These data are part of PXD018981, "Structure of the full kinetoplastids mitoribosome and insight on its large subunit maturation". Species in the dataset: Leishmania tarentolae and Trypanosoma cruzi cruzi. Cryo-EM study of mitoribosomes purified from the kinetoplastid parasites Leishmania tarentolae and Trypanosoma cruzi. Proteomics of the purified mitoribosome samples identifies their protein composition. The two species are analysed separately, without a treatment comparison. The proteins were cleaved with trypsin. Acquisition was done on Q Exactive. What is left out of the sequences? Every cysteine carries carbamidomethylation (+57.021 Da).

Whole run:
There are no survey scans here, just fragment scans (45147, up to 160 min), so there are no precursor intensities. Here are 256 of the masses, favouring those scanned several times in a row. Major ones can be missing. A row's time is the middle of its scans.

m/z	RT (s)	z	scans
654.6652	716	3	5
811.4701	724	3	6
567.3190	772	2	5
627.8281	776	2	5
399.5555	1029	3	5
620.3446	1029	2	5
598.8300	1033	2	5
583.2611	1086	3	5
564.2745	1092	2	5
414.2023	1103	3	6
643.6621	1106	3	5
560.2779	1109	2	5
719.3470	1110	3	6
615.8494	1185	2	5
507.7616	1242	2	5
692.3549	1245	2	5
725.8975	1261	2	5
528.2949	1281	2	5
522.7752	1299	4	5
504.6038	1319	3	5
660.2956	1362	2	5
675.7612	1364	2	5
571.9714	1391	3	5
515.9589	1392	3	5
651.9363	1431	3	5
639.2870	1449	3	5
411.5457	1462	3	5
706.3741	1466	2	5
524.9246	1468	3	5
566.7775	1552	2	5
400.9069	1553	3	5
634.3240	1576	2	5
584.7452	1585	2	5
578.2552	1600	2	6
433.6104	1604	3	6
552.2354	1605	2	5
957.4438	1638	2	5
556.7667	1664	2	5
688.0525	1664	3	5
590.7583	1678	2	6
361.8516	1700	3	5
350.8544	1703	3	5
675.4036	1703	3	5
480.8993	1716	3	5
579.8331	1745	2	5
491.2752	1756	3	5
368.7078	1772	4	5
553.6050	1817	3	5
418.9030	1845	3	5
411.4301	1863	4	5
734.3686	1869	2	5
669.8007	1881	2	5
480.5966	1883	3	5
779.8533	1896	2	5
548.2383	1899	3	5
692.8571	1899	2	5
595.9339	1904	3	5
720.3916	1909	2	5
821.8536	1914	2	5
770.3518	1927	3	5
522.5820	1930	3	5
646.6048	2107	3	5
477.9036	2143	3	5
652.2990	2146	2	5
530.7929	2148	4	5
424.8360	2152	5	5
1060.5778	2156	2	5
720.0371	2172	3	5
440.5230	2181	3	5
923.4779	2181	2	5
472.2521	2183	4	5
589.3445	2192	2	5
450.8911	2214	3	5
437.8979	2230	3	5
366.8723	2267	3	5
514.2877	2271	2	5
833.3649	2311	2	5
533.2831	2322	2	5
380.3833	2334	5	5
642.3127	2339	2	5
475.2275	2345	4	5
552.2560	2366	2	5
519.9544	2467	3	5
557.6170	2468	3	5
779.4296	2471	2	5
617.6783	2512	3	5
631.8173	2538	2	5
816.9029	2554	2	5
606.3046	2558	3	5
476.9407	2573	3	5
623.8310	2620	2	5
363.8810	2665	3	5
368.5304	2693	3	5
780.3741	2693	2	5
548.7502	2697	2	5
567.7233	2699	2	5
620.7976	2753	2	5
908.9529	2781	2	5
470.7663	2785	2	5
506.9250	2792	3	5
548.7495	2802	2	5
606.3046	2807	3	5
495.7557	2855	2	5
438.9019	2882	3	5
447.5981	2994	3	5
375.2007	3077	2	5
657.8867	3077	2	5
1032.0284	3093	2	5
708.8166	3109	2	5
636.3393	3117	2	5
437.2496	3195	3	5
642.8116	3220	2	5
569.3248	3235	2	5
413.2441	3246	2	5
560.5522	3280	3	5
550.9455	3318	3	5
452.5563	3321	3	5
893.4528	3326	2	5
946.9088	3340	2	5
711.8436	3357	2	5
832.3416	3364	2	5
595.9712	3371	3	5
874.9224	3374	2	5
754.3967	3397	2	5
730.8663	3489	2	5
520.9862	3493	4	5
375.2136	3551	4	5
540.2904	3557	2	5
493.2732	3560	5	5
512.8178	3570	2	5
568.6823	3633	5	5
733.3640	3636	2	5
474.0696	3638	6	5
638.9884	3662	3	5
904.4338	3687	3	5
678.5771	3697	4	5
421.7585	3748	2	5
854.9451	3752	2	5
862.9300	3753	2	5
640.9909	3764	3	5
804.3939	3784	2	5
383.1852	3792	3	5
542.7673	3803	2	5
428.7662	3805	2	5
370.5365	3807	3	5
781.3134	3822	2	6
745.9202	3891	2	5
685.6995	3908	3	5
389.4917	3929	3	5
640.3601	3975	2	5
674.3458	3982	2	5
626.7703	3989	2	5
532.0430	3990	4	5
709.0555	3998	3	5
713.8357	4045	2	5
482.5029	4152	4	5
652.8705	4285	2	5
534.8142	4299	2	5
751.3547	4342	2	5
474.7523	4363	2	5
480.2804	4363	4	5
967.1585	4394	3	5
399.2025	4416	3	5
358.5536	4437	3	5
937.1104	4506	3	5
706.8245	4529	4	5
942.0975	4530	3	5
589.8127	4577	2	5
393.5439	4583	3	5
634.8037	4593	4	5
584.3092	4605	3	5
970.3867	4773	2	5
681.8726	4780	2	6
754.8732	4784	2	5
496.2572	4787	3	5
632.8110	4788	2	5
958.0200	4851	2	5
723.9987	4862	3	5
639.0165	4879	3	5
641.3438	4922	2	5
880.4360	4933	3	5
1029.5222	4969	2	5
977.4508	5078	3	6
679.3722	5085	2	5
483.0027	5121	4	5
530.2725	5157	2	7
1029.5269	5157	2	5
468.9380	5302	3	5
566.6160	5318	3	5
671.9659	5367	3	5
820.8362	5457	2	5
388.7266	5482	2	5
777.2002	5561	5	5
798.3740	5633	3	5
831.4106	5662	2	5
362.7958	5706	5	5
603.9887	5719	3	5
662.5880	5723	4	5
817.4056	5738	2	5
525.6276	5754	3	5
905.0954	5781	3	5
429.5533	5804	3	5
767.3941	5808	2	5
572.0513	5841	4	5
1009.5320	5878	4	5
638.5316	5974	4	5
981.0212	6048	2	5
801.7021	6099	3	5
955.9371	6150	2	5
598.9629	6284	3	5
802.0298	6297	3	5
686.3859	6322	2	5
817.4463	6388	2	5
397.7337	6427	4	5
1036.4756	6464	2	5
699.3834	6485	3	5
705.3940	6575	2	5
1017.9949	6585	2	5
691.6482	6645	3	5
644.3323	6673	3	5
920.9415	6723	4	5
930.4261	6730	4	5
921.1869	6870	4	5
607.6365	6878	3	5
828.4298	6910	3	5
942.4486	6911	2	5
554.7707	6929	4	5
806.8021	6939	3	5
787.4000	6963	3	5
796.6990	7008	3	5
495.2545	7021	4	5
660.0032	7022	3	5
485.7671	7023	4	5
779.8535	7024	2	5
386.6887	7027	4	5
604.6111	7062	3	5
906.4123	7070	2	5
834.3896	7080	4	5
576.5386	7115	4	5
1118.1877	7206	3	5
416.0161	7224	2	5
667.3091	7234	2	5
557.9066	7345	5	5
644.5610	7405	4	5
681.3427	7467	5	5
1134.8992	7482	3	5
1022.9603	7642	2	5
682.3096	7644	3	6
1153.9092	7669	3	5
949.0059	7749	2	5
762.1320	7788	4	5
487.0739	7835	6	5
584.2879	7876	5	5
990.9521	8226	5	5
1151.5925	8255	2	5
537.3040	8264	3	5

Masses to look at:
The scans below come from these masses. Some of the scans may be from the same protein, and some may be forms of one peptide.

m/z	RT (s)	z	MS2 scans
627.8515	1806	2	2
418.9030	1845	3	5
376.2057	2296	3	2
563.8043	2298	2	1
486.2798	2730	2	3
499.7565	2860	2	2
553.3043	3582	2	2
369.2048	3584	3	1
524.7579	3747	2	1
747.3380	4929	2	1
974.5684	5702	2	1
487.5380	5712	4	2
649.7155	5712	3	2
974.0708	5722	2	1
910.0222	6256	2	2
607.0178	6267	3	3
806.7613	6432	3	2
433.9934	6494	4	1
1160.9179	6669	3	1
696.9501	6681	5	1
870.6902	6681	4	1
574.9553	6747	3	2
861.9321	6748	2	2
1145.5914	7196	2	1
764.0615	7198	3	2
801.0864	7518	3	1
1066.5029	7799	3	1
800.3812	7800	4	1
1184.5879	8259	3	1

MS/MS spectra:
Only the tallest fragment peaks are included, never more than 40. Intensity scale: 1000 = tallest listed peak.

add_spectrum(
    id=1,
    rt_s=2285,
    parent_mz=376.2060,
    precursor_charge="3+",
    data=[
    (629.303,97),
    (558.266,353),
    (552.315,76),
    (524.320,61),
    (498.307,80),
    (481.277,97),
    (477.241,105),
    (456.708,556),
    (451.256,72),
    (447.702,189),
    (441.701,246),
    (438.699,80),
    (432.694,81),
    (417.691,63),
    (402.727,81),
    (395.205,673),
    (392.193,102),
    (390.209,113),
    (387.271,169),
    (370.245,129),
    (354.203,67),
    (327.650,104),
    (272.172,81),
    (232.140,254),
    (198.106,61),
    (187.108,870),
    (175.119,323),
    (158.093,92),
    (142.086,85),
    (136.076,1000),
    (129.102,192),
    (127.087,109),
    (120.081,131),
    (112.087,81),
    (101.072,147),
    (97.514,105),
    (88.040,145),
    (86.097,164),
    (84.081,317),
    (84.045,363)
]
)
Labelled peaks: 175.119 = y1 | 232.140 = y2 | 395.205 = y3 | 198.106 = y3²⁺ | 558.266 = y4 | 629.303 = y5 | 370.245 = b3 | 498.307 = b4 | 158.093 = y1-NH3 | 481.277 = b4-NH3 | 552.315 = b5-NH3 | 84.045 = immonium Q-NH3 | 84.081 = immonium K-NH3 | 86.097 = immonium L/I | 101.072 = immonium Q | 112.087 = immonium R-NH3 | 136.076 = immonium Y
Ranked matches:
- KLQQAYYGR (firm)

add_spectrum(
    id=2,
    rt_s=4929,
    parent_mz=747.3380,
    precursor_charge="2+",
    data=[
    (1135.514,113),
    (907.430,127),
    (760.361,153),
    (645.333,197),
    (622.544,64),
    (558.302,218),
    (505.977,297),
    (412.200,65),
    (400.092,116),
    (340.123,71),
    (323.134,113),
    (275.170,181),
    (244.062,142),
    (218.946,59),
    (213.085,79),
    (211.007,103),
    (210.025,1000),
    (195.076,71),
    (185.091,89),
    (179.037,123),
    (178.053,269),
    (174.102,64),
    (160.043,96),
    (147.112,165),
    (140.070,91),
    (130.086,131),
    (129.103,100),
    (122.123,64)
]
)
Labelled peaks: 147.112 = y1 | 275.170 = y2 | 558.302 = y4 | 645.333 = y5 | 760.361 = y6 | 907.430 = y7 | 1135.514 = y9 | 129.103 = y1-H2O | 130.086 = y1-NH3 | 213.085 = b2-H2O | 412.200 = int PWQ
Ranked matches:
- ETQNNFDSPWQK (firm)

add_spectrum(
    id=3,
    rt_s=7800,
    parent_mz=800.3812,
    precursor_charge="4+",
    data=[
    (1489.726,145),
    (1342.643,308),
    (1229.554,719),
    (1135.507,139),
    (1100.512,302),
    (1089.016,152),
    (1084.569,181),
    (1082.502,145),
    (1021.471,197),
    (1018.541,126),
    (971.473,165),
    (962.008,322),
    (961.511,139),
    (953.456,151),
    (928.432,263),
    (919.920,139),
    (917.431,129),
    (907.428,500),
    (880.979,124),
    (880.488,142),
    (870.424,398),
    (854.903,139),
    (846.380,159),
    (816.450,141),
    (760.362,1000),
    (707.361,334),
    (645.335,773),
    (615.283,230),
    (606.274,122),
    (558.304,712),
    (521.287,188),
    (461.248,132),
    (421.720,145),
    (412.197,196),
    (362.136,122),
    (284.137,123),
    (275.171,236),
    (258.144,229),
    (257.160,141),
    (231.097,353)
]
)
Labelled peaks: 275.171 = y2 | 461.248 = y3 | 558.304 = y4 | 645.335 = y5 | 760.362 = y6 | 907.428 = y7 | 1021.471 = y8 | 1135.507 = y9 | 854.903 = y14²⁺ | 928.432 = y15²⁺ | 521.287 = b5 | 707.361 = b6 | 870.424 = b7 | 971.473 = b8 | 1100.512 = b9 | 1229.554 = b10 | 615.283 = b10²⁺ | 1342.643 = b11 | 1089.016 = b18²⁺ | 257.160 = y2-H2O | 258.144 = y2-NH3 | 846.380 = y14-NH3²⁺ | 919.920 = y15-NH3²⁺ | 953.456 = b8-H2O | 1082.502 = b9-H2O | 606.274 = b10-H2O²⁺ | 231.097 = int TE | 284.137 = int PW | 412.197 = int PWQ
Ranked matches:
- LAAQHWYTEELFSKETQNNFDSPWQK at M+1 (firm)

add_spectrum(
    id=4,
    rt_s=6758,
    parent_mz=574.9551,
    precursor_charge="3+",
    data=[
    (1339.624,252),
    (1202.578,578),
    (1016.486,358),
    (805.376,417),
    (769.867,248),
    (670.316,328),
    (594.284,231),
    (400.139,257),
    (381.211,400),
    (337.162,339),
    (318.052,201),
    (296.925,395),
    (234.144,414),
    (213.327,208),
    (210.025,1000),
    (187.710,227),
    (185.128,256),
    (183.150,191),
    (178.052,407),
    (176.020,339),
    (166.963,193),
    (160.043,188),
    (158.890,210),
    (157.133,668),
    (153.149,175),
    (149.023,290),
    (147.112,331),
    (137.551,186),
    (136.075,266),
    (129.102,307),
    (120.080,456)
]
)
Labelled peaks: 147.112 = y1 | 234.144 = y2 | 381.211 = y3 | 1016.486 = y8 | 1202.578 = y9 | 1339.624 = y10 | 670.316 = y10²⁺ | 769.867 = y12²⁺ | 805.376 = y13²⁺ | 185.128 = b2 | 129.102 = y1-H2O | 157.133 = a2 | 337.162 = int AQH | 120.080 = immonium F | 136.075 = immonium Y
Ranked matches:
- LAAQHWYTEELFSK (firm)

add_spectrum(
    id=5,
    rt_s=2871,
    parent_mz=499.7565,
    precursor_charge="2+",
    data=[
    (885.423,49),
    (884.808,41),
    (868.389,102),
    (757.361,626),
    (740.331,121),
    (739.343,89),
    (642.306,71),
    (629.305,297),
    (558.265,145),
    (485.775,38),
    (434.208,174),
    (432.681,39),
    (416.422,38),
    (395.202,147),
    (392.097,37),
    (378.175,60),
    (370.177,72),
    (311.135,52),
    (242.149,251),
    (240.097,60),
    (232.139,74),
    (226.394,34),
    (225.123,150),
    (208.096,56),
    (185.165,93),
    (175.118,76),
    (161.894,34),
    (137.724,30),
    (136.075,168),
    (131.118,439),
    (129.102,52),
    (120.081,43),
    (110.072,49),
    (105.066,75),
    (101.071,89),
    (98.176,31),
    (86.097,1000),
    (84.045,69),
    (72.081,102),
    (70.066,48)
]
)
Against scan 1, the neutral mass is about 128.10 Da lighter. Recurring here: scan 1's y1, y2, y3, y4 and y5. Moved by the same mass: scan 1's b3 to 242.149 (b2 here).
Labelled peaks: 175.118 = y1 | 232.139 = y2 | 395.202 = y3 | 558.265 = y4 | 629.305 = y5 | 757.361 = y6 | 885.423 = y7 | 242.149 = b2 | 378.175 = y3-NH3 | 740.331 = y6-NH3 | 868.389 = y7-NH3 | 225.123 = b2-NH3 | 84.045 = immonium Q-NH3 | 86.097 = immonium L/I | 101.071 = immonium Q | 136.075 = immonium Y
Ranked matches:
- LQQAYYGR (firm)

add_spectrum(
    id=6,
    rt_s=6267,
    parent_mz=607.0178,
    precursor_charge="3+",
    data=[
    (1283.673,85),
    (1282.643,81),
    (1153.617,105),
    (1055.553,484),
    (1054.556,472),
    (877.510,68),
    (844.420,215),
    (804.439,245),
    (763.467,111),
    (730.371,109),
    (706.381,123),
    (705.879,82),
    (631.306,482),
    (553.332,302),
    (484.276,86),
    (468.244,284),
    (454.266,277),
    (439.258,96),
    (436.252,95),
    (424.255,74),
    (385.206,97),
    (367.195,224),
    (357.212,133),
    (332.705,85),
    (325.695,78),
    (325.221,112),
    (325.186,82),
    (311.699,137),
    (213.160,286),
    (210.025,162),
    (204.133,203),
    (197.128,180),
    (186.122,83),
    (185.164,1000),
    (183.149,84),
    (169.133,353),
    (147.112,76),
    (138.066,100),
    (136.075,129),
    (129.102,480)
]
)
Labelled peaks: 147.112 = y1 | 204.133 = y2 | 367.195 = y3 | 468.244 = y4 | 631.306 = y5 | 730.371 = y6 | 844.420 = y7 | 1054.556 = y9 | 1153.617 = y10 | 1282.643 = y11 | 705.879 = y12²⁺ | 213.160 = b2 | 129.102 = y1-H2O | 186.122 = y2-H2O | 185.164 = a2 | 169.133 = int VP-CO | 197.128 = int VP | 325.186 = int PLN | 325.221 = int PVK | 357.212 = int VKE | 424.255 = int VPLN | 454.266 = int PVKE | 553.332 = int PVKEV | 136.075 = immonium Y | 706.381 = y12²⁺ 13C | 1055.553 = y9 13C
Ranked matches:
- LVPVKEVPLNVYTYGK (firm)

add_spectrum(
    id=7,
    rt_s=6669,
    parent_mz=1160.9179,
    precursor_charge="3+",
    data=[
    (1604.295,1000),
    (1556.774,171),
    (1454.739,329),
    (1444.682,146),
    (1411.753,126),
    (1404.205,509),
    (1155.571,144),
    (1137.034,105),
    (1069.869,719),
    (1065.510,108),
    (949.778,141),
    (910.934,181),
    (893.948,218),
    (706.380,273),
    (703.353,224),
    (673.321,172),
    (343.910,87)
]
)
Labelled peaks: 1411.753 = y12 | 706.380 = y12²⁺ | 893.948 = y15²⁺ | 1404.205 = y23²⁺ | 1454.739 = y24²⁺ | 1604.295 = y27²⁺ | 1069.869 = y27³⁺ | 673.321 = b7
Ranked matches:
- SGKPSDTPEYKQVYLPYDTAPTPLELERER at M+1 (tentative)

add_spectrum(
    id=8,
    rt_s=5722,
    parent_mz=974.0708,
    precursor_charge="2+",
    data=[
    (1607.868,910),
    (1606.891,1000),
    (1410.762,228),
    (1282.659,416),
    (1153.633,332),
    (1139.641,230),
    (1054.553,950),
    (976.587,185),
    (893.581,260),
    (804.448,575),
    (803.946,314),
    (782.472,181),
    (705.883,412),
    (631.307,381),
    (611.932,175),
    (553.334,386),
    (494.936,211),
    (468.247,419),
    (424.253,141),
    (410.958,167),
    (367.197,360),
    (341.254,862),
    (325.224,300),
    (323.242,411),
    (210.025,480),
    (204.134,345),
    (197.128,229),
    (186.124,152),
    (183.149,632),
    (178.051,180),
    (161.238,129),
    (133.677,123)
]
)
Compared with scan 6, this peptide measures about 128.10 Da heavier. The peaks in common include scan 6's y2, y3, y4, y5, y9, y10, y11 and y12²⁺. Moved by the same mass: that scan's b2 to 341.254 (b3 here).
Labelled peaks: 204.134 = y2 | 367.197 = y3 | 468.247 = y4 | 631.307 = y5 | 1054.553 = y9 | 1153.633 = y10 | 1282.659 = y11 | 1410.762 = y12 | 705.883 = y12²⁺ | 1606.891 = y14 | 803.946 = y14²⁺ | 341.254 = b3 | 893.581 = b8 | 186.124 = y2-H2O | 323.242 = b3-H2O | 197.128 = int VP | 325.224 = int PVK | 424.253 = int VPLN | 553.334 = int PVKEV | 804.448 = y14²⁺ 13C
Ranked matches:
- KLVPVKEVPLNVYTYGK (firm)

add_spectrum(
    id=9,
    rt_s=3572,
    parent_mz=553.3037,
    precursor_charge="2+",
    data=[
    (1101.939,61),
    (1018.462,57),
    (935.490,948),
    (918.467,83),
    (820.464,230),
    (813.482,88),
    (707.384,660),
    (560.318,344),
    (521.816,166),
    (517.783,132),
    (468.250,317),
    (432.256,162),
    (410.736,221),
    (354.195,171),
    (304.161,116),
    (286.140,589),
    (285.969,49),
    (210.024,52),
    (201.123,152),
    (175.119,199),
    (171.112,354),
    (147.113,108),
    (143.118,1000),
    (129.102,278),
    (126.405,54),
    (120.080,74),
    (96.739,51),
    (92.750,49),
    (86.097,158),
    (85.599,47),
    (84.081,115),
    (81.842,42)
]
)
Labelled peaks: 175.119 = y1 | 304.161 = y2 | 432.256 = y3 | 560.318 = y4 | 707.384 = y5 | 354.195 = y5²⁺ | 820.464 = y6 | 410.736 = y6²⁺ | 935.490 = y7 | 468.250 = y7²⁺ | 517.783 = y8²⁺ | 171.112 = b2 | 286.140 = b3 | 918.467 = y7-NH3 | 143.118 = a2 | 84.081 = immonium K-NH3 | 86.097 = immonium L/I | 120.080 = immonium F
Ranked matches:
- AVDLFQKER (firm)

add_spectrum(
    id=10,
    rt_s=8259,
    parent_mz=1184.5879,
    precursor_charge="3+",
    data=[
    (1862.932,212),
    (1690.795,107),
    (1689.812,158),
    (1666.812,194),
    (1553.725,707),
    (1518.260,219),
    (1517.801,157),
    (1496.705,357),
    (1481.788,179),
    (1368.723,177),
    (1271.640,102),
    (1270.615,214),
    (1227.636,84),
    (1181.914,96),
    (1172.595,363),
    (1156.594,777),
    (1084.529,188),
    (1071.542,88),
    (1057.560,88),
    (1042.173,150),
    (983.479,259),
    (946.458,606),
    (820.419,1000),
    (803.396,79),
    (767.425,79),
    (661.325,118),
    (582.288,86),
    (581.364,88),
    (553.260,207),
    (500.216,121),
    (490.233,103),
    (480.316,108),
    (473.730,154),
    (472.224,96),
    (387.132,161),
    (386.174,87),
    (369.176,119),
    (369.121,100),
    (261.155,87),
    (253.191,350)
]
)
Labelled peaks: 261.155 = y2 | 553.260 = y4 | 820.419 = y7 | 983.479 = y8 | 1084.529 = y9 | 1270.615 = y10 | 1496.705 = y12 | 1553.725 = y13 | 1666.812 = y14 | 1862.932 = y16 | 1689.812 = b15 | 803.396 = y7-NH3 | 387.132 = b4-H2O | 500.216 = b5-H2O
Ranked matches:
- EGMSLPISIFKDQQDPVIGPEWTYPGIYENK (good)

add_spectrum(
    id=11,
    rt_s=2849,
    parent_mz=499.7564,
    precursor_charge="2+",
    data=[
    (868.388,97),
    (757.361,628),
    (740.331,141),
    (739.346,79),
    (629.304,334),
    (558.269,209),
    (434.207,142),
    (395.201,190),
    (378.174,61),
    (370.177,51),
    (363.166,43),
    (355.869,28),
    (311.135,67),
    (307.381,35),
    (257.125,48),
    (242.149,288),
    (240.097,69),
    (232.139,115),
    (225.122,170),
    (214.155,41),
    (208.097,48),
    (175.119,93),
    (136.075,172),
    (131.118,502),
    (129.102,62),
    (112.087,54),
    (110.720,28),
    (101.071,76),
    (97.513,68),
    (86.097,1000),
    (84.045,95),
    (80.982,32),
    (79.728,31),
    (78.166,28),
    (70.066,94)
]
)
The same precursor as scan 5 and at about the same time. Recurring here: that scan's b2, y1, y2, y3, y4, y5 and y6.
Labelled peaks: 175.119 = y1 | 232.139 = y2 | 395.201 = y3 | 558.269 = y4 | 629.304 = y5 | 757.361 = y6 | 242.149 = b2 | 378.174 = y3-NH3 | 740.331 = y6-NH3 | 868.388 = y7-NH3 | 225.122 = b2-NH3 | 214.155 = a2 | 257.125 = int QQ | 363.166 = int QAY | 84.045 = immonium Q-NH3 | 86.097 = immonium L/I | 101.071 = immonium Q | 112.087 = immonium R-NH3 | 136.075 = immonium Y
Ranked matches:
- LQQAYYGR (firm)

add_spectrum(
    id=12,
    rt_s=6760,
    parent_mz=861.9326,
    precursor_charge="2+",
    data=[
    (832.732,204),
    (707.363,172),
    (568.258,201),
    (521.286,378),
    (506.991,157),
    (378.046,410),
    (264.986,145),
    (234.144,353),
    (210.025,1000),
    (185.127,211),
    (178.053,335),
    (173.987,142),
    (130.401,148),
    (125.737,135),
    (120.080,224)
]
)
Labelled peaks: 234.144 = y2 | 185.127 = b2 | 521.286 = b5 | 707.363 = b6 | 120.080 = immonium F
Ranked matches:
- LAAQHWYTEELFSK (good)

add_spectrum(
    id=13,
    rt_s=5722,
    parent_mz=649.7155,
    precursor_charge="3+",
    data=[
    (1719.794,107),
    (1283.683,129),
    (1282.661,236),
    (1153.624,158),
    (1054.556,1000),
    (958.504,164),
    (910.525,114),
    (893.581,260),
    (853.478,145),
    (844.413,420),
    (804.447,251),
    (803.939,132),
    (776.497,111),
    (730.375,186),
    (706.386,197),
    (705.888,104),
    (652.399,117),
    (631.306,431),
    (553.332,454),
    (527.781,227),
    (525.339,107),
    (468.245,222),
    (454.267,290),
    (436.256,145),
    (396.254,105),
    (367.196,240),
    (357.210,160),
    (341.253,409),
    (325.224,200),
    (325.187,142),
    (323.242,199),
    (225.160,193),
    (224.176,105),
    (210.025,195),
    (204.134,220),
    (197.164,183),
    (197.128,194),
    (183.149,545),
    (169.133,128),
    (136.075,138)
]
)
The same neutral mass as scan 8, at another charge and at about the same time. Shared peaks include scan 8's y3, y4, y5, y9, y10, y11, y12²⁺ and y14²⁺.
Labelled peaks: 204.134 = y2 | 367.196 = y3 | 468.245 = y4 | 631.306 = y5 | 730.375 = y6 | 844.413 = y7 | 1054.556 = y9 | 527.781 = y9²⁺ | 1153.624 = y10 | 1282.661 = y11 | 705.888 = y12²⁺ | 803.939 = y14²⁺ | 853.478 = y15²⁺ | 341.253 = b3 | 893.581 = b8 | 224.176 = b2-H2O | 225.160 = b2-NH3 | 323.242 = b3-H2O | 776.497 = b7-H2O | 169.133 = int VP-CO | 197.128 = int VP | 325.187 = int PLN | 325.224 = int PVK | 357.210 = int VKE | 454.267 = int PVKE | 553.332 = int PVKEV | 136.075 = immonium Y | 804.447 = y14²⁺ 13C
Ranked matches:
- KLVPVKEVPLNVYTYGK (firm)

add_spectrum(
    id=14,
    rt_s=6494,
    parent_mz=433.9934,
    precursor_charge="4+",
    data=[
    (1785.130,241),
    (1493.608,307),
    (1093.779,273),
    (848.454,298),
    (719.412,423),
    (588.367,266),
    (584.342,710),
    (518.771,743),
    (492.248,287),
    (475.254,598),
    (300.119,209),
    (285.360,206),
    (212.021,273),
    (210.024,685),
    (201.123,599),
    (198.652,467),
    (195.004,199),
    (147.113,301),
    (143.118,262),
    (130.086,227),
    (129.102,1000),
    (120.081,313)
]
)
Labelled peaks: none made
Ranked matches: no reliable match

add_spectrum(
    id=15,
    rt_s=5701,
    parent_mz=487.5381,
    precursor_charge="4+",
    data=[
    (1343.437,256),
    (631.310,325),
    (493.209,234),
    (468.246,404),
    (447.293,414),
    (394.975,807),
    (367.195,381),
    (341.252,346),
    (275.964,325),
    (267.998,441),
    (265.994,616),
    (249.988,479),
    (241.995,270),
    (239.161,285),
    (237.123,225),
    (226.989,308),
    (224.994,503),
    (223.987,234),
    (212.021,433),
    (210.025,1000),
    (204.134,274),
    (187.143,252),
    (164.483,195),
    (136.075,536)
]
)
Same neutral mass as scan 13, at another charge and at about the same time. The peaks in common include that scan's b3, y2, y3, y4 and y5.
Labelled peaks: 204.134 = y2 | 367.195 = y3 | 468.246 = y4 | 631.310 = y5 | 341.252 = b3 | 447.293 = b8²⁺ | 136.075 = immonium Y
Ranked matches:
- KLVPVKEVPLNVYTYGK (good)

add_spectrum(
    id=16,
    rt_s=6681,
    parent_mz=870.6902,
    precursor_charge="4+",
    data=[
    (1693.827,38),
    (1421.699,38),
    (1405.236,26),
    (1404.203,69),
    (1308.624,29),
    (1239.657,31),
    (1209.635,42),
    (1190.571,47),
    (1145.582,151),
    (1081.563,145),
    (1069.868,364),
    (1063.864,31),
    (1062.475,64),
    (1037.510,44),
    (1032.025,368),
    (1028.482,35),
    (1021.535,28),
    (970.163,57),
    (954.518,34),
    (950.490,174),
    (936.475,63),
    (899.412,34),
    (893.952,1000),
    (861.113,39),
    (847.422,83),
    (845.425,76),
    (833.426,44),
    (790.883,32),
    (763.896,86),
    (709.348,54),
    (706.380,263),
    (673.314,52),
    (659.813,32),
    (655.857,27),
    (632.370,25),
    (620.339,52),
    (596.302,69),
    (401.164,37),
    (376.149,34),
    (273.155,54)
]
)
Labelled peaks: 1239.657 = y10 | 620.339 = y10²⁺ | 655.857 = y11²⁺ | 706.380 = y12²⁺ | 763.896 = y13²⁺ | 845.425 = y14²⁺ | 893.952 = y15²⁺ | 596.302 = y15³⁺ | 950.490 = y16²⁺ | 1032.025 = y17²⁺ | 1081.563 = y18²⁺ | 1145.582 = y19²⁺ | 1209.635 = y20²⁺ | 861.113 = y21³⁺ | 1404.203 = y23²⁺ | 936.475 = y23³⁺ | 970.163 = y24³⁺ | 1037.510 = y26³⁺ | 1069.868 = y27³⁺ | 273.155 = b3 | 673.314 = b7 | 899.412 = b9 | 1062.475 = b10 | 1190.571 = b11 | 659.813 = b12²⁺ | 709.348 = b13²⁺ | 790.883 = b14²⁺ | 1693.827 = b15 | 847.422 = b15²⁺ | 376.149 = int PYD | 401.164 = int PSDT
Ranked matches:
- SGKPSDTPEYKQVYLPYDTAPTPLELERER (firm)

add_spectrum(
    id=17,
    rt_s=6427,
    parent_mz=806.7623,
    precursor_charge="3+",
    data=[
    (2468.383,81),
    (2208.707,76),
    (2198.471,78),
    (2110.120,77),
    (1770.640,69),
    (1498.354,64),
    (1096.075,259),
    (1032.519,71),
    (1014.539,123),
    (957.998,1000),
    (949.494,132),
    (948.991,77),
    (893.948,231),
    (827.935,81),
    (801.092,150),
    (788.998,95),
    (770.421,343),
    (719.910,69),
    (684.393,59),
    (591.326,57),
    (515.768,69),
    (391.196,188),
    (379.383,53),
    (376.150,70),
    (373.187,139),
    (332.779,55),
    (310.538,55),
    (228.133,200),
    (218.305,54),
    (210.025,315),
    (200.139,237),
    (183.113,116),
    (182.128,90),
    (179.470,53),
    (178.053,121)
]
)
Labelled peaks: 684.393 = y11²⁺ | 719.910 = y12²⁺ | 770.421 = y13²⁺ | 827.935 = y14²⁺ | 957.998 = y16²⁺ | 1014.539 = y17²⁺ | 1096.075 = y18²⁺ | 228.133 = b2 | 391.196 = b3 | 948.991 = y16-H2O²⁺ | 949.494 = y16-NH3²⁺ | 373.187 = b3-H2O | 200.139 = a2 | 801.092 = prec-NH3³⁺ | 376.150 = int PYD
Ranked matches:
- QVYLPYDTAPTPLELERERK (good)

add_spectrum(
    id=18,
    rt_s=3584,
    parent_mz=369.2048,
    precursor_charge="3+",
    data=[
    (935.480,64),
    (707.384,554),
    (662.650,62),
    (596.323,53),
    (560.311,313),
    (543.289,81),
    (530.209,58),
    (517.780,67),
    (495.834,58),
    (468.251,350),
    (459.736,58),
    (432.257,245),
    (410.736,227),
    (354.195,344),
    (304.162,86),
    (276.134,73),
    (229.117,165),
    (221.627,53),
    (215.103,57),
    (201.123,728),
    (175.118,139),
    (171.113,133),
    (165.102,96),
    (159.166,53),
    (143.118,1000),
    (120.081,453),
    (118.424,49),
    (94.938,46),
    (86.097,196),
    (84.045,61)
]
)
Same neutral mass as scan 9, at another charge and at about the same time. The peaks in common include scan 9's y2, y3, y4, y5, y5²⁺, y6²⁺, y7²⁺ and y8²⁺.
Labelled peaks: 175.118 = y1 | 304.162 = y2 | 432.257 = y3 | 560.311 = y4 | 707.384 = y5 | 354.195 = y5²⁺ | 410.736 = y6²⁺ | 468.251 = y7²⁺ | 517.780 = y8²⁺ | 171.113 = b2 | 543.289 = y4-NH3 | 459.736 = y7-NH3²⁺ | 143.118 = a2 | 201.123 = int DL-CO | 215.103 = int VD | 229.117 = int DL | 276.134 = int FQ | 84.045 = immonium E-H2O | 86.097 = immonium L/I | 120.081 = immonium F
Ranked matches:
- AVDLFQKER (firm)

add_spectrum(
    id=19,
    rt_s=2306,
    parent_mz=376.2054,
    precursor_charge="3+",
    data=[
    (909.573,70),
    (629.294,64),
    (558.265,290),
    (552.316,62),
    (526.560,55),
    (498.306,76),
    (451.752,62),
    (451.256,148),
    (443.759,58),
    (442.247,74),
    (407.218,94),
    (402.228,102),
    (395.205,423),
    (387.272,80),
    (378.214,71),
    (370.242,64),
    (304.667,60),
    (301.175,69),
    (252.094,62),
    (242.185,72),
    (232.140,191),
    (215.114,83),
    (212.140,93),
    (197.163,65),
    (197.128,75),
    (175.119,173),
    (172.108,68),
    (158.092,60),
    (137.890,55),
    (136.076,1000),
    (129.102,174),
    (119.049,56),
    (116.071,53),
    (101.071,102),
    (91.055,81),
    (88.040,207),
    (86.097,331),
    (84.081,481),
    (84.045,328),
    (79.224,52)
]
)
The same precursor as scan 1 and at about the same time. Shared peaks include that scan's b3, b4, y1, y2, y3, y4 and y5.
Labelled peaks: 175.119 = y1 | 232.140 = y2 | 395.205 = y3 | 558.265 = y4 | 629.294 = y5 | 242.185 = b2 | 370.242 = b3 | 498.306 = b4 | 158.092 = y1-NH3 | 215.114 = y2-NH3 | 552.316 = b5-NH3 | 84.045 = immonium Q-NH3 | 84.081 = immonium K-NH3 | 86.097 = immonium L/I | 101.071 = immonium Q | 136.076 = immonium Y
Ranked matches:
- KLQQAYYGR (firm)

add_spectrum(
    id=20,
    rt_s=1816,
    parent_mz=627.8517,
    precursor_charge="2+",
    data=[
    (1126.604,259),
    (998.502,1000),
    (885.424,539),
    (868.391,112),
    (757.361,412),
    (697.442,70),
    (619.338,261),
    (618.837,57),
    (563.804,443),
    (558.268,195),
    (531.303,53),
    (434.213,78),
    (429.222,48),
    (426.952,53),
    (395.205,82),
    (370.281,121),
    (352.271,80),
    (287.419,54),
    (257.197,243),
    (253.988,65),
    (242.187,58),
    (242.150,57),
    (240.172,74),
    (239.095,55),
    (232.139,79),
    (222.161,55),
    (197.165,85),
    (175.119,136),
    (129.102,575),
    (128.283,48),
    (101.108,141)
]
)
Compared with scan 1, the neutral mass is about 128.09 Da heavier. Shared peaks include that scan's y1, y2, y3 and y4.
Labelled peaks: 175.119 = y1 | 232.139 = y2 | 395.205 = y3 | 558.268 = y4 | 757.361 = y6 | 885.424 = y7 | 998.502 = y8 | 1126.604 = y9 | 563.804 = y9²⁺ | 257.197 = b2 | 370.281 = b3 | 697.442 = b6 | 868.391 = y7-NH3 | 240.172 = b2-NH3 | 352.271 = b3-H2O | 101.108 = a1 | 619.338 = prec-NH3²⁺ | 242.150 = int LQ | 242.187 = int KL
Ranked matches:
- KKLQQAYYGR (firm)

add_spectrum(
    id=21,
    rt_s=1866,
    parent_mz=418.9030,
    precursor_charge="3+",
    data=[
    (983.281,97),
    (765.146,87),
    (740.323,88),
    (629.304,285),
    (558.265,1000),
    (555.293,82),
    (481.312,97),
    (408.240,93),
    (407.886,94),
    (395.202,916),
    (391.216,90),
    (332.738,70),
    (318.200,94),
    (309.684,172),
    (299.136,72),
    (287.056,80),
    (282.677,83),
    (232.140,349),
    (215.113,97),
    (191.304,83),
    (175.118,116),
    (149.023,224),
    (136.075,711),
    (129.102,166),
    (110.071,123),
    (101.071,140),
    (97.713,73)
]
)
Same neutral mass as scan 20, in a different charge state. Shared peaks include scan 20's y1, y2, y3 and y4.
Labelled peaks: 175.118 = y1 | 232.140 = y2 | 395.202 = y3 | 558.265 = y4 | 629.304 = y5 | 129.102 = b2²⁺ | 215.113 = y2-NH3 | 555.293 = y9-NH3²⁺ | 481.312 = b4-NH3 | 101.071 = immonium Q | 136.075 = immonium Y
Ranked matches:
- KKLQQAYYGR (firm)

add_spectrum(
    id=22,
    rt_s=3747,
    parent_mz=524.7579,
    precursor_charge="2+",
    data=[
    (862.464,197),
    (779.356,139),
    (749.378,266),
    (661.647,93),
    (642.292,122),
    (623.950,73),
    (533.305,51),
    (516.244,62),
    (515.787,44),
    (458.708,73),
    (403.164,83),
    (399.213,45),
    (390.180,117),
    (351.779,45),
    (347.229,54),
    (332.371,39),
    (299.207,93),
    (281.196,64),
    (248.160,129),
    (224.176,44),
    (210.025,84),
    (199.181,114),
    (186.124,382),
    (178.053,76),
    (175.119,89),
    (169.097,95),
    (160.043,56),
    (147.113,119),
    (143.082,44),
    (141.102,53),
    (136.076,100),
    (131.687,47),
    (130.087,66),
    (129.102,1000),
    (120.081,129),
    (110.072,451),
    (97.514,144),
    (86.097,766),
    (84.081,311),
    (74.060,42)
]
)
Labelled peaks: none made
Ranked matches: not identified
Some peaks fit a peptide that may have been co-isolated: GKISEWVTK (2+), giving 147.113 = y1 | 186.124 = b2 | 248.160 = y2 | 299.207 = b3 | 347.229 = y3 | 533.305 = y4 | 749.378 = y6 | 862.464 = y7

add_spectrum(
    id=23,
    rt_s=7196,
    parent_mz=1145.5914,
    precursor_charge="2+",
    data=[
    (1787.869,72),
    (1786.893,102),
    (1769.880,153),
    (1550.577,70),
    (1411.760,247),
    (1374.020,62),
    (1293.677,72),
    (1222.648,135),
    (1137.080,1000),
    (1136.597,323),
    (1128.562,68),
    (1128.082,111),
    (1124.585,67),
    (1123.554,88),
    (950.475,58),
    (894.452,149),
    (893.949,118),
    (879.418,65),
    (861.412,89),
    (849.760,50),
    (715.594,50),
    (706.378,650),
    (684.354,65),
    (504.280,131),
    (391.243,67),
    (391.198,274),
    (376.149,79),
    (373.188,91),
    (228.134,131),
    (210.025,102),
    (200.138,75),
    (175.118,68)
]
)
Against scan 17, this peptide measures about 128.10 Da lighter. Shared peaks include scan 17's b2 and b3. Moved by the same mass, divided by the ion's charge: that scan's y13²⁺ to 706.378 (y12²⁺ here), y16²⁺ to 893.949 (y15²⁺ here).
Labelled peaks: 175.118 = y1 | 1411.760 = y12 | 706.378 = y12²⁺ | 1786.893 = y15 | 893.949 = y15²⁺ | 228.134 = b2 | 391.198 = b3 | 504.280 = b4 | 879.418 = b7 | 1124.585 = y9-H2O | 1222.648 = y10-NH3 | 1293.677 = y11-NH3 | 1769.880 = y15-NH3 | 373.188 = b3-H2O | 861.412 = b7-H2O | 200.138 = a2 | 1136.597 = prec-H2O²⁺ | 1137.080 = prec-NH3²⁺ | 376.149 = int PYD | 894.452 = y15²⁺ 13C
Ranked matches:
- QVYLPYDTAPTPLELERER (good)

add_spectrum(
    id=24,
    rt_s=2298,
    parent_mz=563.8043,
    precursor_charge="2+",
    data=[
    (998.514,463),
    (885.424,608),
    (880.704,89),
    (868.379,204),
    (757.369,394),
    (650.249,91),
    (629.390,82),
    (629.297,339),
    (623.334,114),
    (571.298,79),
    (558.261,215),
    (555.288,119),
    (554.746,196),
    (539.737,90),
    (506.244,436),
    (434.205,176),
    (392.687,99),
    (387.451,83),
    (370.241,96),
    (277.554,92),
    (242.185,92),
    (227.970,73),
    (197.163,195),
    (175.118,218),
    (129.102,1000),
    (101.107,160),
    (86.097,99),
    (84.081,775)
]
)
Same neutral mass as scan 19, at another charge and at about the same time. Recurring here: that scan's b2, b3, y1, y4 and y5.
Labelled peaks: 175.118 = y1 | 558.261 = y4 | 629.297 = y5 | 757.369 = y6 | 885.424 = y7 | 998.514 = y8 | 242.185 = b2 | 370.241 = b3 | 868.379 = y7-NH3 | 101.107 = a1 | 555.288 = prec-NH3²⁺ | 84.081 = immonium K-NH3 | 86.097 = immonium L/I
Ranked matches:
- KLQQAYYGR (firm)

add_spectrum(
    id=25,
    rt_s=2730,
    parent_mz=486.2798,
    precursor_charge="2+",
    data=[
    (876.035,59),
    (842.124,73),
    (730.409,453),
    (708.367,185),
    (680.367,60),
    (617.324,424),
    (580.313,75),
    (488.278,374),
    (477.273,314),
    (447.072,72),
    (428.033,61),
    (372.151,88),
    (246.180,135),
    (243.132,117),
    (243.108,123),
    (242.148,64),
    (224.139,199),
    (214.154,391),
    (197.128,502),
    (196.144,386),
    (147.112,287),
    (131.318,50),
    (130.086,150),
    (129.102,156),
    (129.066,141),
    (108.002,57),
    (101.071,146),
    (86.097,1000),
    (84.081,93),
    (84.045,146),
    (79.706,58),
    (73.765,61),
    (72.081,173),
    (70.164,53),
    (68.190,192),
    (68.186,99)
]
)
Labelled peaks: 147.112 = y1 | 246.180 = y2 | 488.278 = y4 | 617.324 = y5 | 730.409 = y6 | 242.148 = b2 | 129.102 = y1-H2O | 130.086 = y1-NH3 | 224.139 = b2-H2O | 580.313 = b5-H2O | 708.367 = b6-H2O | 101.071 = a1 | 214.154 = a2 | 477.273 = prec-H2O²⁺ | 243.108 = int NQ | 243.132 = int LE | 372.151 = int ENQ | 72.081 = immonium V | 84.045 = immonium E-H2O | 84.081 = immonium K-NH3 | 86.097 = immonium L/I
Ranked matches:
- QILENQVK (firm)

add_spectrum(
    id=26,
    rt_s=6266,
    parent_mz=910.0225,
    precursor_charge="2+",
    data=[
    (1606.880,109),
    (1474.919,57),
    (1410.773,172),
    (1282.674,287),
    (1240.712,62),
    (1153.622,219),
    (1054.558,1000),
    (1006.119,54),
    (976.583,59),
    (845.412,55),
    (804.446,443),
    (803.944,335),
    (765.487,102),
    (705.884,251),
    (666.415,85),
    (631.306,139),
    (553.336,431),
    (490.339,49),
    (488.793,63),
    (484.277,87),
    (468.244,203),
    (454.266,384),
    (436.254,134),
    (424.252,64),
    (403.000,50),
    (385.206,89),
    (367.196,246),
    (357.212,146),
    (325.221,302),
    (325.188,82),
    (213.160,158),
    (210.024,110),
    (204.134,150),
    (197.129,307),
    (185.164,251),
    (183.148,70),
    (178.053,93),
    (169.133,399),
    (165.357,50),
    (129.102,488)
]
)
Same neutral mass as scan 6, in a different charge state and at about the same time. Shared peaks include scan 6's b2, y2, y3, y4, y5, y9, y10 and y12²⁺.
Labelled peaks: 204.134 = y2 | 367.196 = y3 | 468.244 = y4 | 631.306 = y5 | 1054.558 = y9 | 1153.622 = y10 | 1282.674 = y11 | 1410.773 = y12 | 705.884 = y12²⁺ | 1606.880 = y14 | 803.944 = y14²⁺ | 213.160 = b2 | 666.415 = b6 | 765.487 = b7 | 129.102 = y1-H2O | 185.164 = a2 | 169.133 = int VP-CO | 197.129 = int VP | 325.188 = int PLN | 325.221 = int PVK | 357.212 = int VKE | 424.252 = int VPLN | 454.266 = int PVKE | 553.336 = int PVKEV | 804.446 = y14²⁺ 13C
Ranked matches:
- LVPVKEVPLNVYTYGK (firm)

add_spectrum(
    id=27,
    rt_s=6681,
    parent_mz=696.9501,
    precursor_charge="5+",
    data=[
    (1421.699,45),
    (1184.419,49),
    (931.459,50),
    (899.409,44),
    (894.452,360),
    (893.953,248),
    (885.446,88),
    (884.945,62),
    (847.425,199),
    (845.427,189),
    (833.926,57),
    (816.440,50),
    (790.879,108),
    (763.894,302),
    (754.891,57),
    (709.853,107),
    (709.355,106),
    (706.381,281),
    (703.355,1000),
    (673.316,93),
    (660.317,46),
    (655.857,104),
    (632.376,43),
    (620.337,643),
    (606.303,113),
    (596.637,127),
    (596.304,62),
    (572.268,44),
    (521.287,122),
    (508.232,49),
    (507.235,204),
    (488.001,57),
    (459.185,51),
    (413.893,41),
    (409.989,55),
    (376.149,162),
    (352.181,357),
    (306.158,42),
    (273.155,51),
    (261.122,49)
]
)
Labelled peaks: 521.287 = y8²⁺ | 620.337 = y10²⁺ | 413.893 = y10³⁺ | 655.857 = y11²⁺ | 706.381 = y12²⁺ | 763.894 = y13²⁺ | 845.427 = y14²⁺ | 893.953 = y15²⁺ | 596.304 = y15³⁺ | 273.155 = b3 | 572.268 = b6 | 673.316 = b7 | 899.409 = b9 | 709.355 = b13²⁺ | 790.879 = b14²⁺ | 847.425 = b15²⁺ | 754.891 = y13-H2O²⁺ | 884.945 = y15-H2O²⁺ | 885.446 = y15-NH3²⁺ | 261.122 = int PY | 376.149 = int PYD | 596.637 = y15³⁺ 13C | 709.853 = b13²⁺ 13C | 894.452 = y15²⁺ 13C
Ranked matches:
- SGKPSDTPEYKQVYLPYDTAPTPLELERER at M+1 (good)

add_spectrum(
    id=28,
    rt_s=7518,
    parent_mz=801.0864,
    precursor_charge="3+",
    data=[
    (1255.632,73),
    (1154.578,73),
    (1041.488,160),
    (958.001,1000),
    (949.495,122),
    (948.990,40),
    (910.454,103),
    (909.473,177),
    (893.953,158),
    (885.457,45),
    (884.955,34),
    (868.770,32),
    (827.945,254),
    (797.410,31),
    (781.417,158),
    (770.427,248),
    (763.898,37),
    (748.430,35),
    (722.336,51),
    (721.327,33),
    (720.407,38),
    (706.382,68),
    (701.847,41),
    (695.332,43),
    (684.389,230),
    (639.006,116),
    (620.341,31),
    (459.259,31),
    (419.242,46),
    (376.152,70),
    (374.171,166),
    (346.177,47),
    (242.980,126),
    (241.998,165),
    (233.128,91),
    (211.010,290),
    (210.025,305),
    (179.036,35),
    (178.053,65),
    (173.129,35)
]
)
Compared with scan 17, this peptide measures about 17.03 Da lighter. Recurring here: scan 17's y11²⁺, y13²⁺, y14²⁺ and y16²⁺. Moved by the same mass: scan 17's b3 to 374.171.
Labelled peaks: 684.389 = y11²⁺ | 770.427 = y13²⁺ | 827.945 = y14²⁺ | 909.473 = y15²⁺ | 958.001 = y16²⁺ | 374.171 = b3 | 948.990 = y16-H2O²⁺ | 949.495 = y16-NH3²⁺ | 346.177 = a3 | 376.152 = int PYD
Ranked matches:
- [Gln->pyro-Glu]-QVYLPYDTAPTPLELERERK (good)
Probably mixed in: SLFTLMEPQHPFR (2+), giving 419.242 = y3 | 910.454 = y7 | 1041.488 = y8 | 1154.578 = y9 | 1255.632 = y10

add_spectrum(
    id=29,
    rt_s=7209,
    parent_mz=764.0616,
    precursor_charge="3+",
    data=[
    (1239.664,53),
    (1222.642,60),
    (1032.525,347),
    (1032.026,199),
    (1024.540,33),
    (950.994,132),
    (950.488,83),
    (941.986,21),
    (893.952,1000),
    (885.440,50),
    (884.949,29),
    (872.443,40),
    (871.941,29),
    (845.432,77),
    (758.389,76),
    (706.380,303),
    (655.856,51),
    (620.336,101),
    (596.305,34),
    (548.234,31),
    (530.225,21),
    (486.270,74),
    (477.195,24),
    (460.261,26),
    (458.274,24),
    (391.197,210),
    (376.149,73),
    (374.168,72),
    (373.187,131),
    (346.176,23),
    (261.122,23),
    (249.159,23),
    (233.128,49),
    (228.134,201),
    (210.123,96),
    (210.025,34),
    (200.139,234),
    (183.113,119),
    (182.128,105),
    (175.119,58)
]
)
Same neutral mass as scan 23, in a different charge state and at about the same time. Shared peaks include scan 23's b2, b3, y1, y12²⁺ and y15²⁺.
Labelled peaks: 175.119 = y1 | 460.261 = y3 | 1239.664 = y10 | 620.336 = y10²⁺ | 655.856 = y11²⁺ | 706.380 = y12²⁺ | 845.432 = y14²⁺ | 893.952 = y15²⁺ | 950.488 = y16²⁺ | 1032.026 = y17²⁺ | 228.134 = b2 | 391.197 = b3 | 1024.540 = y8-NH3 | 1222.642 = y10-NH3 | 884.949 = y15-H2O²⁺ | 885.440 = y15-NH3²⁺ | 941.986 = y16-NH3²⁺ | 210.123 = b2-H2O | 373.187 = b3-H2O | 374.168 = b3-NH3 | 486.270 = b4-H2O | 200.139 = a2 | 758.389 = prec-NH3³⁺ | 233.128 = int PY-CO | 261.122 = int PY | 376.149 = int PYD | 477.195 = int PYDT | 548.234 = int PYDTA | 950.994 = y16²⁺ 13C | 1032.525 = y17²⁺ 13C
Ranked matches:
- QVYLPYDTAPTPLELERER (firm)

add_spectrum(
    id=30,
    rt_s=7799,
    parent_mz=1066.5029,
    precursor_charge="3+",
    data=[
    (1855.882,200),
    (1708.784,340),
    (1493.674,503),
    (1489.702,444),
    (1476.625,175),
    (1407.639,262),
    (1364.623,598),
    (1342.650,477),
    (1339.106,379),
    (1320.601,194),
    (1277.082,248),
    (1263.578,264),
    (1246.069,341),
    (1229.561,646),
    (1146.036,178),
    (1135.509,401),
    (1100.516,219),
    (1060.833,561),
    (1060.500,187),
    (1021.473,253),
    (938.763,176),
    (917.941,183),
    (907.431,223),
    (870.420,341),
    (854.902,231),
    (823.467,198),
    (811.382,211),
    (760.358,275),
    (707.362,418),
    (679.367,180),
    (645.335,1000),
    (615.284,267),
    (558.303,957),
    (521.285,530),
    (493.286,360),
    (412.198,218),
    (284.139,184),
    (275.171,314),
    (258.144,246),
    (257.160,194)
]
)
Relative to scan 12, this peptide measures about 1474.64 Da heavier. The peaks in common include that scan's b5 and b6. Moved by the same mass: that scan's y2 to 1708.784 (y14 here).
Labelled peaks: 275.171 = y2 | 558.303 = y4 | 645.335 = y5 | 760.358 = y6 | 907.431 = y7 | 1021.473 = y8 | 1135.509 = y9 | 1263.578 = y10 | 1364.623 = y11 | 1493.674 = y12 | 811.382 = y13²⁺ | 1708.784 = y14 | 854.902 = y14²⁺ | 1855.882 = y15 | 1246.069 = y20²⁺ | 1339.106 = y21²⁺ | 1407.639 = y22²⁺ | 521.285 = b5 | 707.362 = b6 | 870.420 = b7 | 1100.516 = b9 | 1229.561 = b10 | 615.284 = b10²⁺ | 1342.650 = b11 | 1489.702 = b12 | 1146.036 = b19²⁺ | 1277.082 = b21²⁺ | 1320.601 = b22²⁺ | 257.160 = y2-H2O | 258.144 = y2-NH3 | 1476.625 = y12-NH3 | 493.286 = a5 | 679.367 = a6 | 1060.500 = prec-H2O³⁺ | 1060.833 = prec-NH3³⁺ | 284.139 = int PW | 412.198 = int PWQ
Ranked matches:
- LAAQHWYTEELFSKETQNNFDSPWQK (firm)

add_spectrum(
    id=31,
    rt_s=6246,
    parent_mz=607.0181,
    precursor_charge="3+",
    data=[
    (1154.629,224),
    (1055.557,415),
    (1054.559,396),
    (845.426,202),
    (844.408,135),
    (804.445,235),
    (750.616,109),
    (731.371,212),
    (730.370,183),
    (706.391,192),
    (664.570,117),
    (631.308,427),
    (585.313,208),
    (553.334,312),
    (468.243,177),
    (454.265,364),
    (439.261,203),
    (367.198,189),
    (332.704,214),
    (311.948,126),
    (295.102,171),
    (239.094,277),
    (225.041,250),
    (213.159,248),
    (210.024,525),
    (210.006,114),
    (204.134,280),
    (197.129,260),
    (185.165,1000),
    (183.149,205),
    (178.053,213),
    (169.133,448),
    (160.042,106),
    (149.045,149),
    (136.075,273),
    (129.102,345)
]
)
Same precursor as scan 6 and at about the same time. Recurring here: that scan's b2, y2, y3, y4, y5, y6, y7 and y9.
Labelled peaks: 204.134 = y2 | 367.198 = y3 | 468.243 = y4 | 631.308 = y5 | 730.370 = y6 | 844.408 = y7 | 1054.559 = y9 | 213.159 = b2 | 129.102 = y1-H2O | 185.165 = a2 | 454.265 = int PVKE | 553.334 = int PVKEV | 136.075 = immonium Y | 1055.557 = y9 13C
Ranked matches:
- LVPVKEVPLNVYTYGK (firm)

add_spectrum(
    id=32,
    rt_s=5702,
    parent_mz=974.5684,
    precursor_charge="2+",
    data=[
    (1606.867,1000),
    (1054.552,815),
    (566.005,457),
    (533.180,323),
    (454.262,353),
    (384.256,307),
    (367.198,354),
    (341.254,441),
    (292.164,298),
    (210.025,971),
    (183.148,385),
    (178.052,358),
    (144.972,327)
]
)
Labelled peaks: 367.198 = y3 | 1054.552 = y9 | 1606.867 = y14 | 341.254 = b3
Ranked matches:
- KLVPVKEVPLNVYTYGK at M+1 (tentative)

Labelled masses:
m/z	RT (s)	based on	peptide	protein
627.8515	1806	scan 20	KKLQQAYYGR	Uncharacterized protein (A0A2V2VQD6)
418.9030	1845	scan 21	KKLQQAYYGR	Uncharacterized protein (A0A2V2VQD6)
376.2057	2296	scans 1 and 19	KLQQAYYGR	Uncharacterized protein (A0A2V2VQD6)
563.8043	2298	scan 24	KLQQAYYGR	Uncharacterized protein (A0A2V2VQD6)
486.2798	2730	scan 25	QILENQVK	Uncharacterized protein (A0A2V2VQD6)
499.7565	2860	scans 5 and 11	LQQAYYGR	Uncharacterized protein (A0A2V2VQD6)
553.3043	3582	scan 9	AVDLFQKER	Uncharacterized protein (A0A2V2VQD6)
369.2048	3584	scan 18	AVDLFQKER	Uncharacterized protein (A0A2V2VQD6)
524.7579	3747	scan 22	unassigned	-
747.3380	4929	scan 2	ETQNNFDSPWQK	Uncharacterized protein (A0A2V2VQD6)
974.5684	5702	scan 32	KLVPVKEVPLNVYTYGK at M+1 (uncertain)	Uncharacterized protein (A0A2V2VQD6), if the peptide is right
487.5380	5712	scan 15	KLVPVKEVPLNVYTYGK	Uncharacterized protein (A0A2V2VQD6)
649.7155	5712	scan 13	KLVPVKEVPLNVYTYGK	Uncharacterized protein (A0A2V2VQD6)
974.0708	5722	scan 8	KLVPVKEVPLNVYTYGK	Uncharacterized protein (A0A2V2VQD6)
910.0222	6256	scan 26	LVPVKEVPLNVYTYGK	Uncharacterized protein (A0A2V2VQD6)
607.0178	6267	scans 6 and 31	LVPVKEVPLNVYTYGK	Uncharacterized protein (A0A2V2VQD6)
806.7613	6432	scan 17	QVYLPYDTAPTPLELERERK	Uncharacterized protein (A0A2V2VQD6)
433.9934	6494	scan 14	unassigned	-
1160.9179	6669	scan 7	SGKPSDTPEYKQVYLPYDTAPTPLELERER at M+1 (uncertain)	Uncharacterized protein (A0A2V2VQD6), if the peptide is right
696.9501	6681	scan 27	SGKPSDTPEYKQVYLPYDTAPTPLELERER at M+1	Uncharacterized protein (A0A2V2VQD6)
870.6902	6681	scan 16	SGKPSDTPEYKQVYLPYDTAPTPLELERER	Uncharacterized protein (A0A2V2VQD6)
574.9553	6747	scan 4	LAAQHWYTEELFSK	Uncharacterized protein (A0A2V2VQD6)
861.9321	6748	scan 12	LAAQHWYTEELFSK	Uncharacterized protein (A0A2V2VQD6)
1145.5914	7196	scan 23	QVYLPYDTAPTPLELERER	Uncharacterized protein (A0A2V2VQD6)
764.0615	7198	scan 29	QVYLPYDTAPTPLELERER	Uncharacterized protein (A0A2V2VQD6)
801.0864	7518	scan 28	[Gln->pyro-Glu]-QVYLPYDTAPTPLELERERK	Uncharacterized protein (A0A2V2VQD6)
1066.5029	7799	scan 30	LAAQHWYTEELFSKETQNNFDSPWQK	Uncharacterized protein (A0A2V2VQD6)
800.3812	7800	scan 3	LAAQHWYTEELFSKETQNNFDSPWQK at M+1	Uncharacterized protein (A0A2V2VQD6)
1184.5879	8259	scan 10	EGMSLPISIFKDQQDPVIGPEWTYPGIYENK	Uncharacterized protein (A0A2V2VQD6)

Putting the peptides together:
- Scans 1, 2, 3, 4, 5, 6, 8, 9, 10, 11, 12, 13, 15, 16, 17, 18, 19, 20, 21, 23, 24, 25, 26, 27, 28, 29, 30 and 31: 14 peptides of Uncharacterized protein (C3747_240g56, A0A2V2VQD6, Trypanosoma cruzi). These scans cover residues 20-59, 64-145 and 162-170 of its 200 residues. Scans 7 and 32 may belong here too.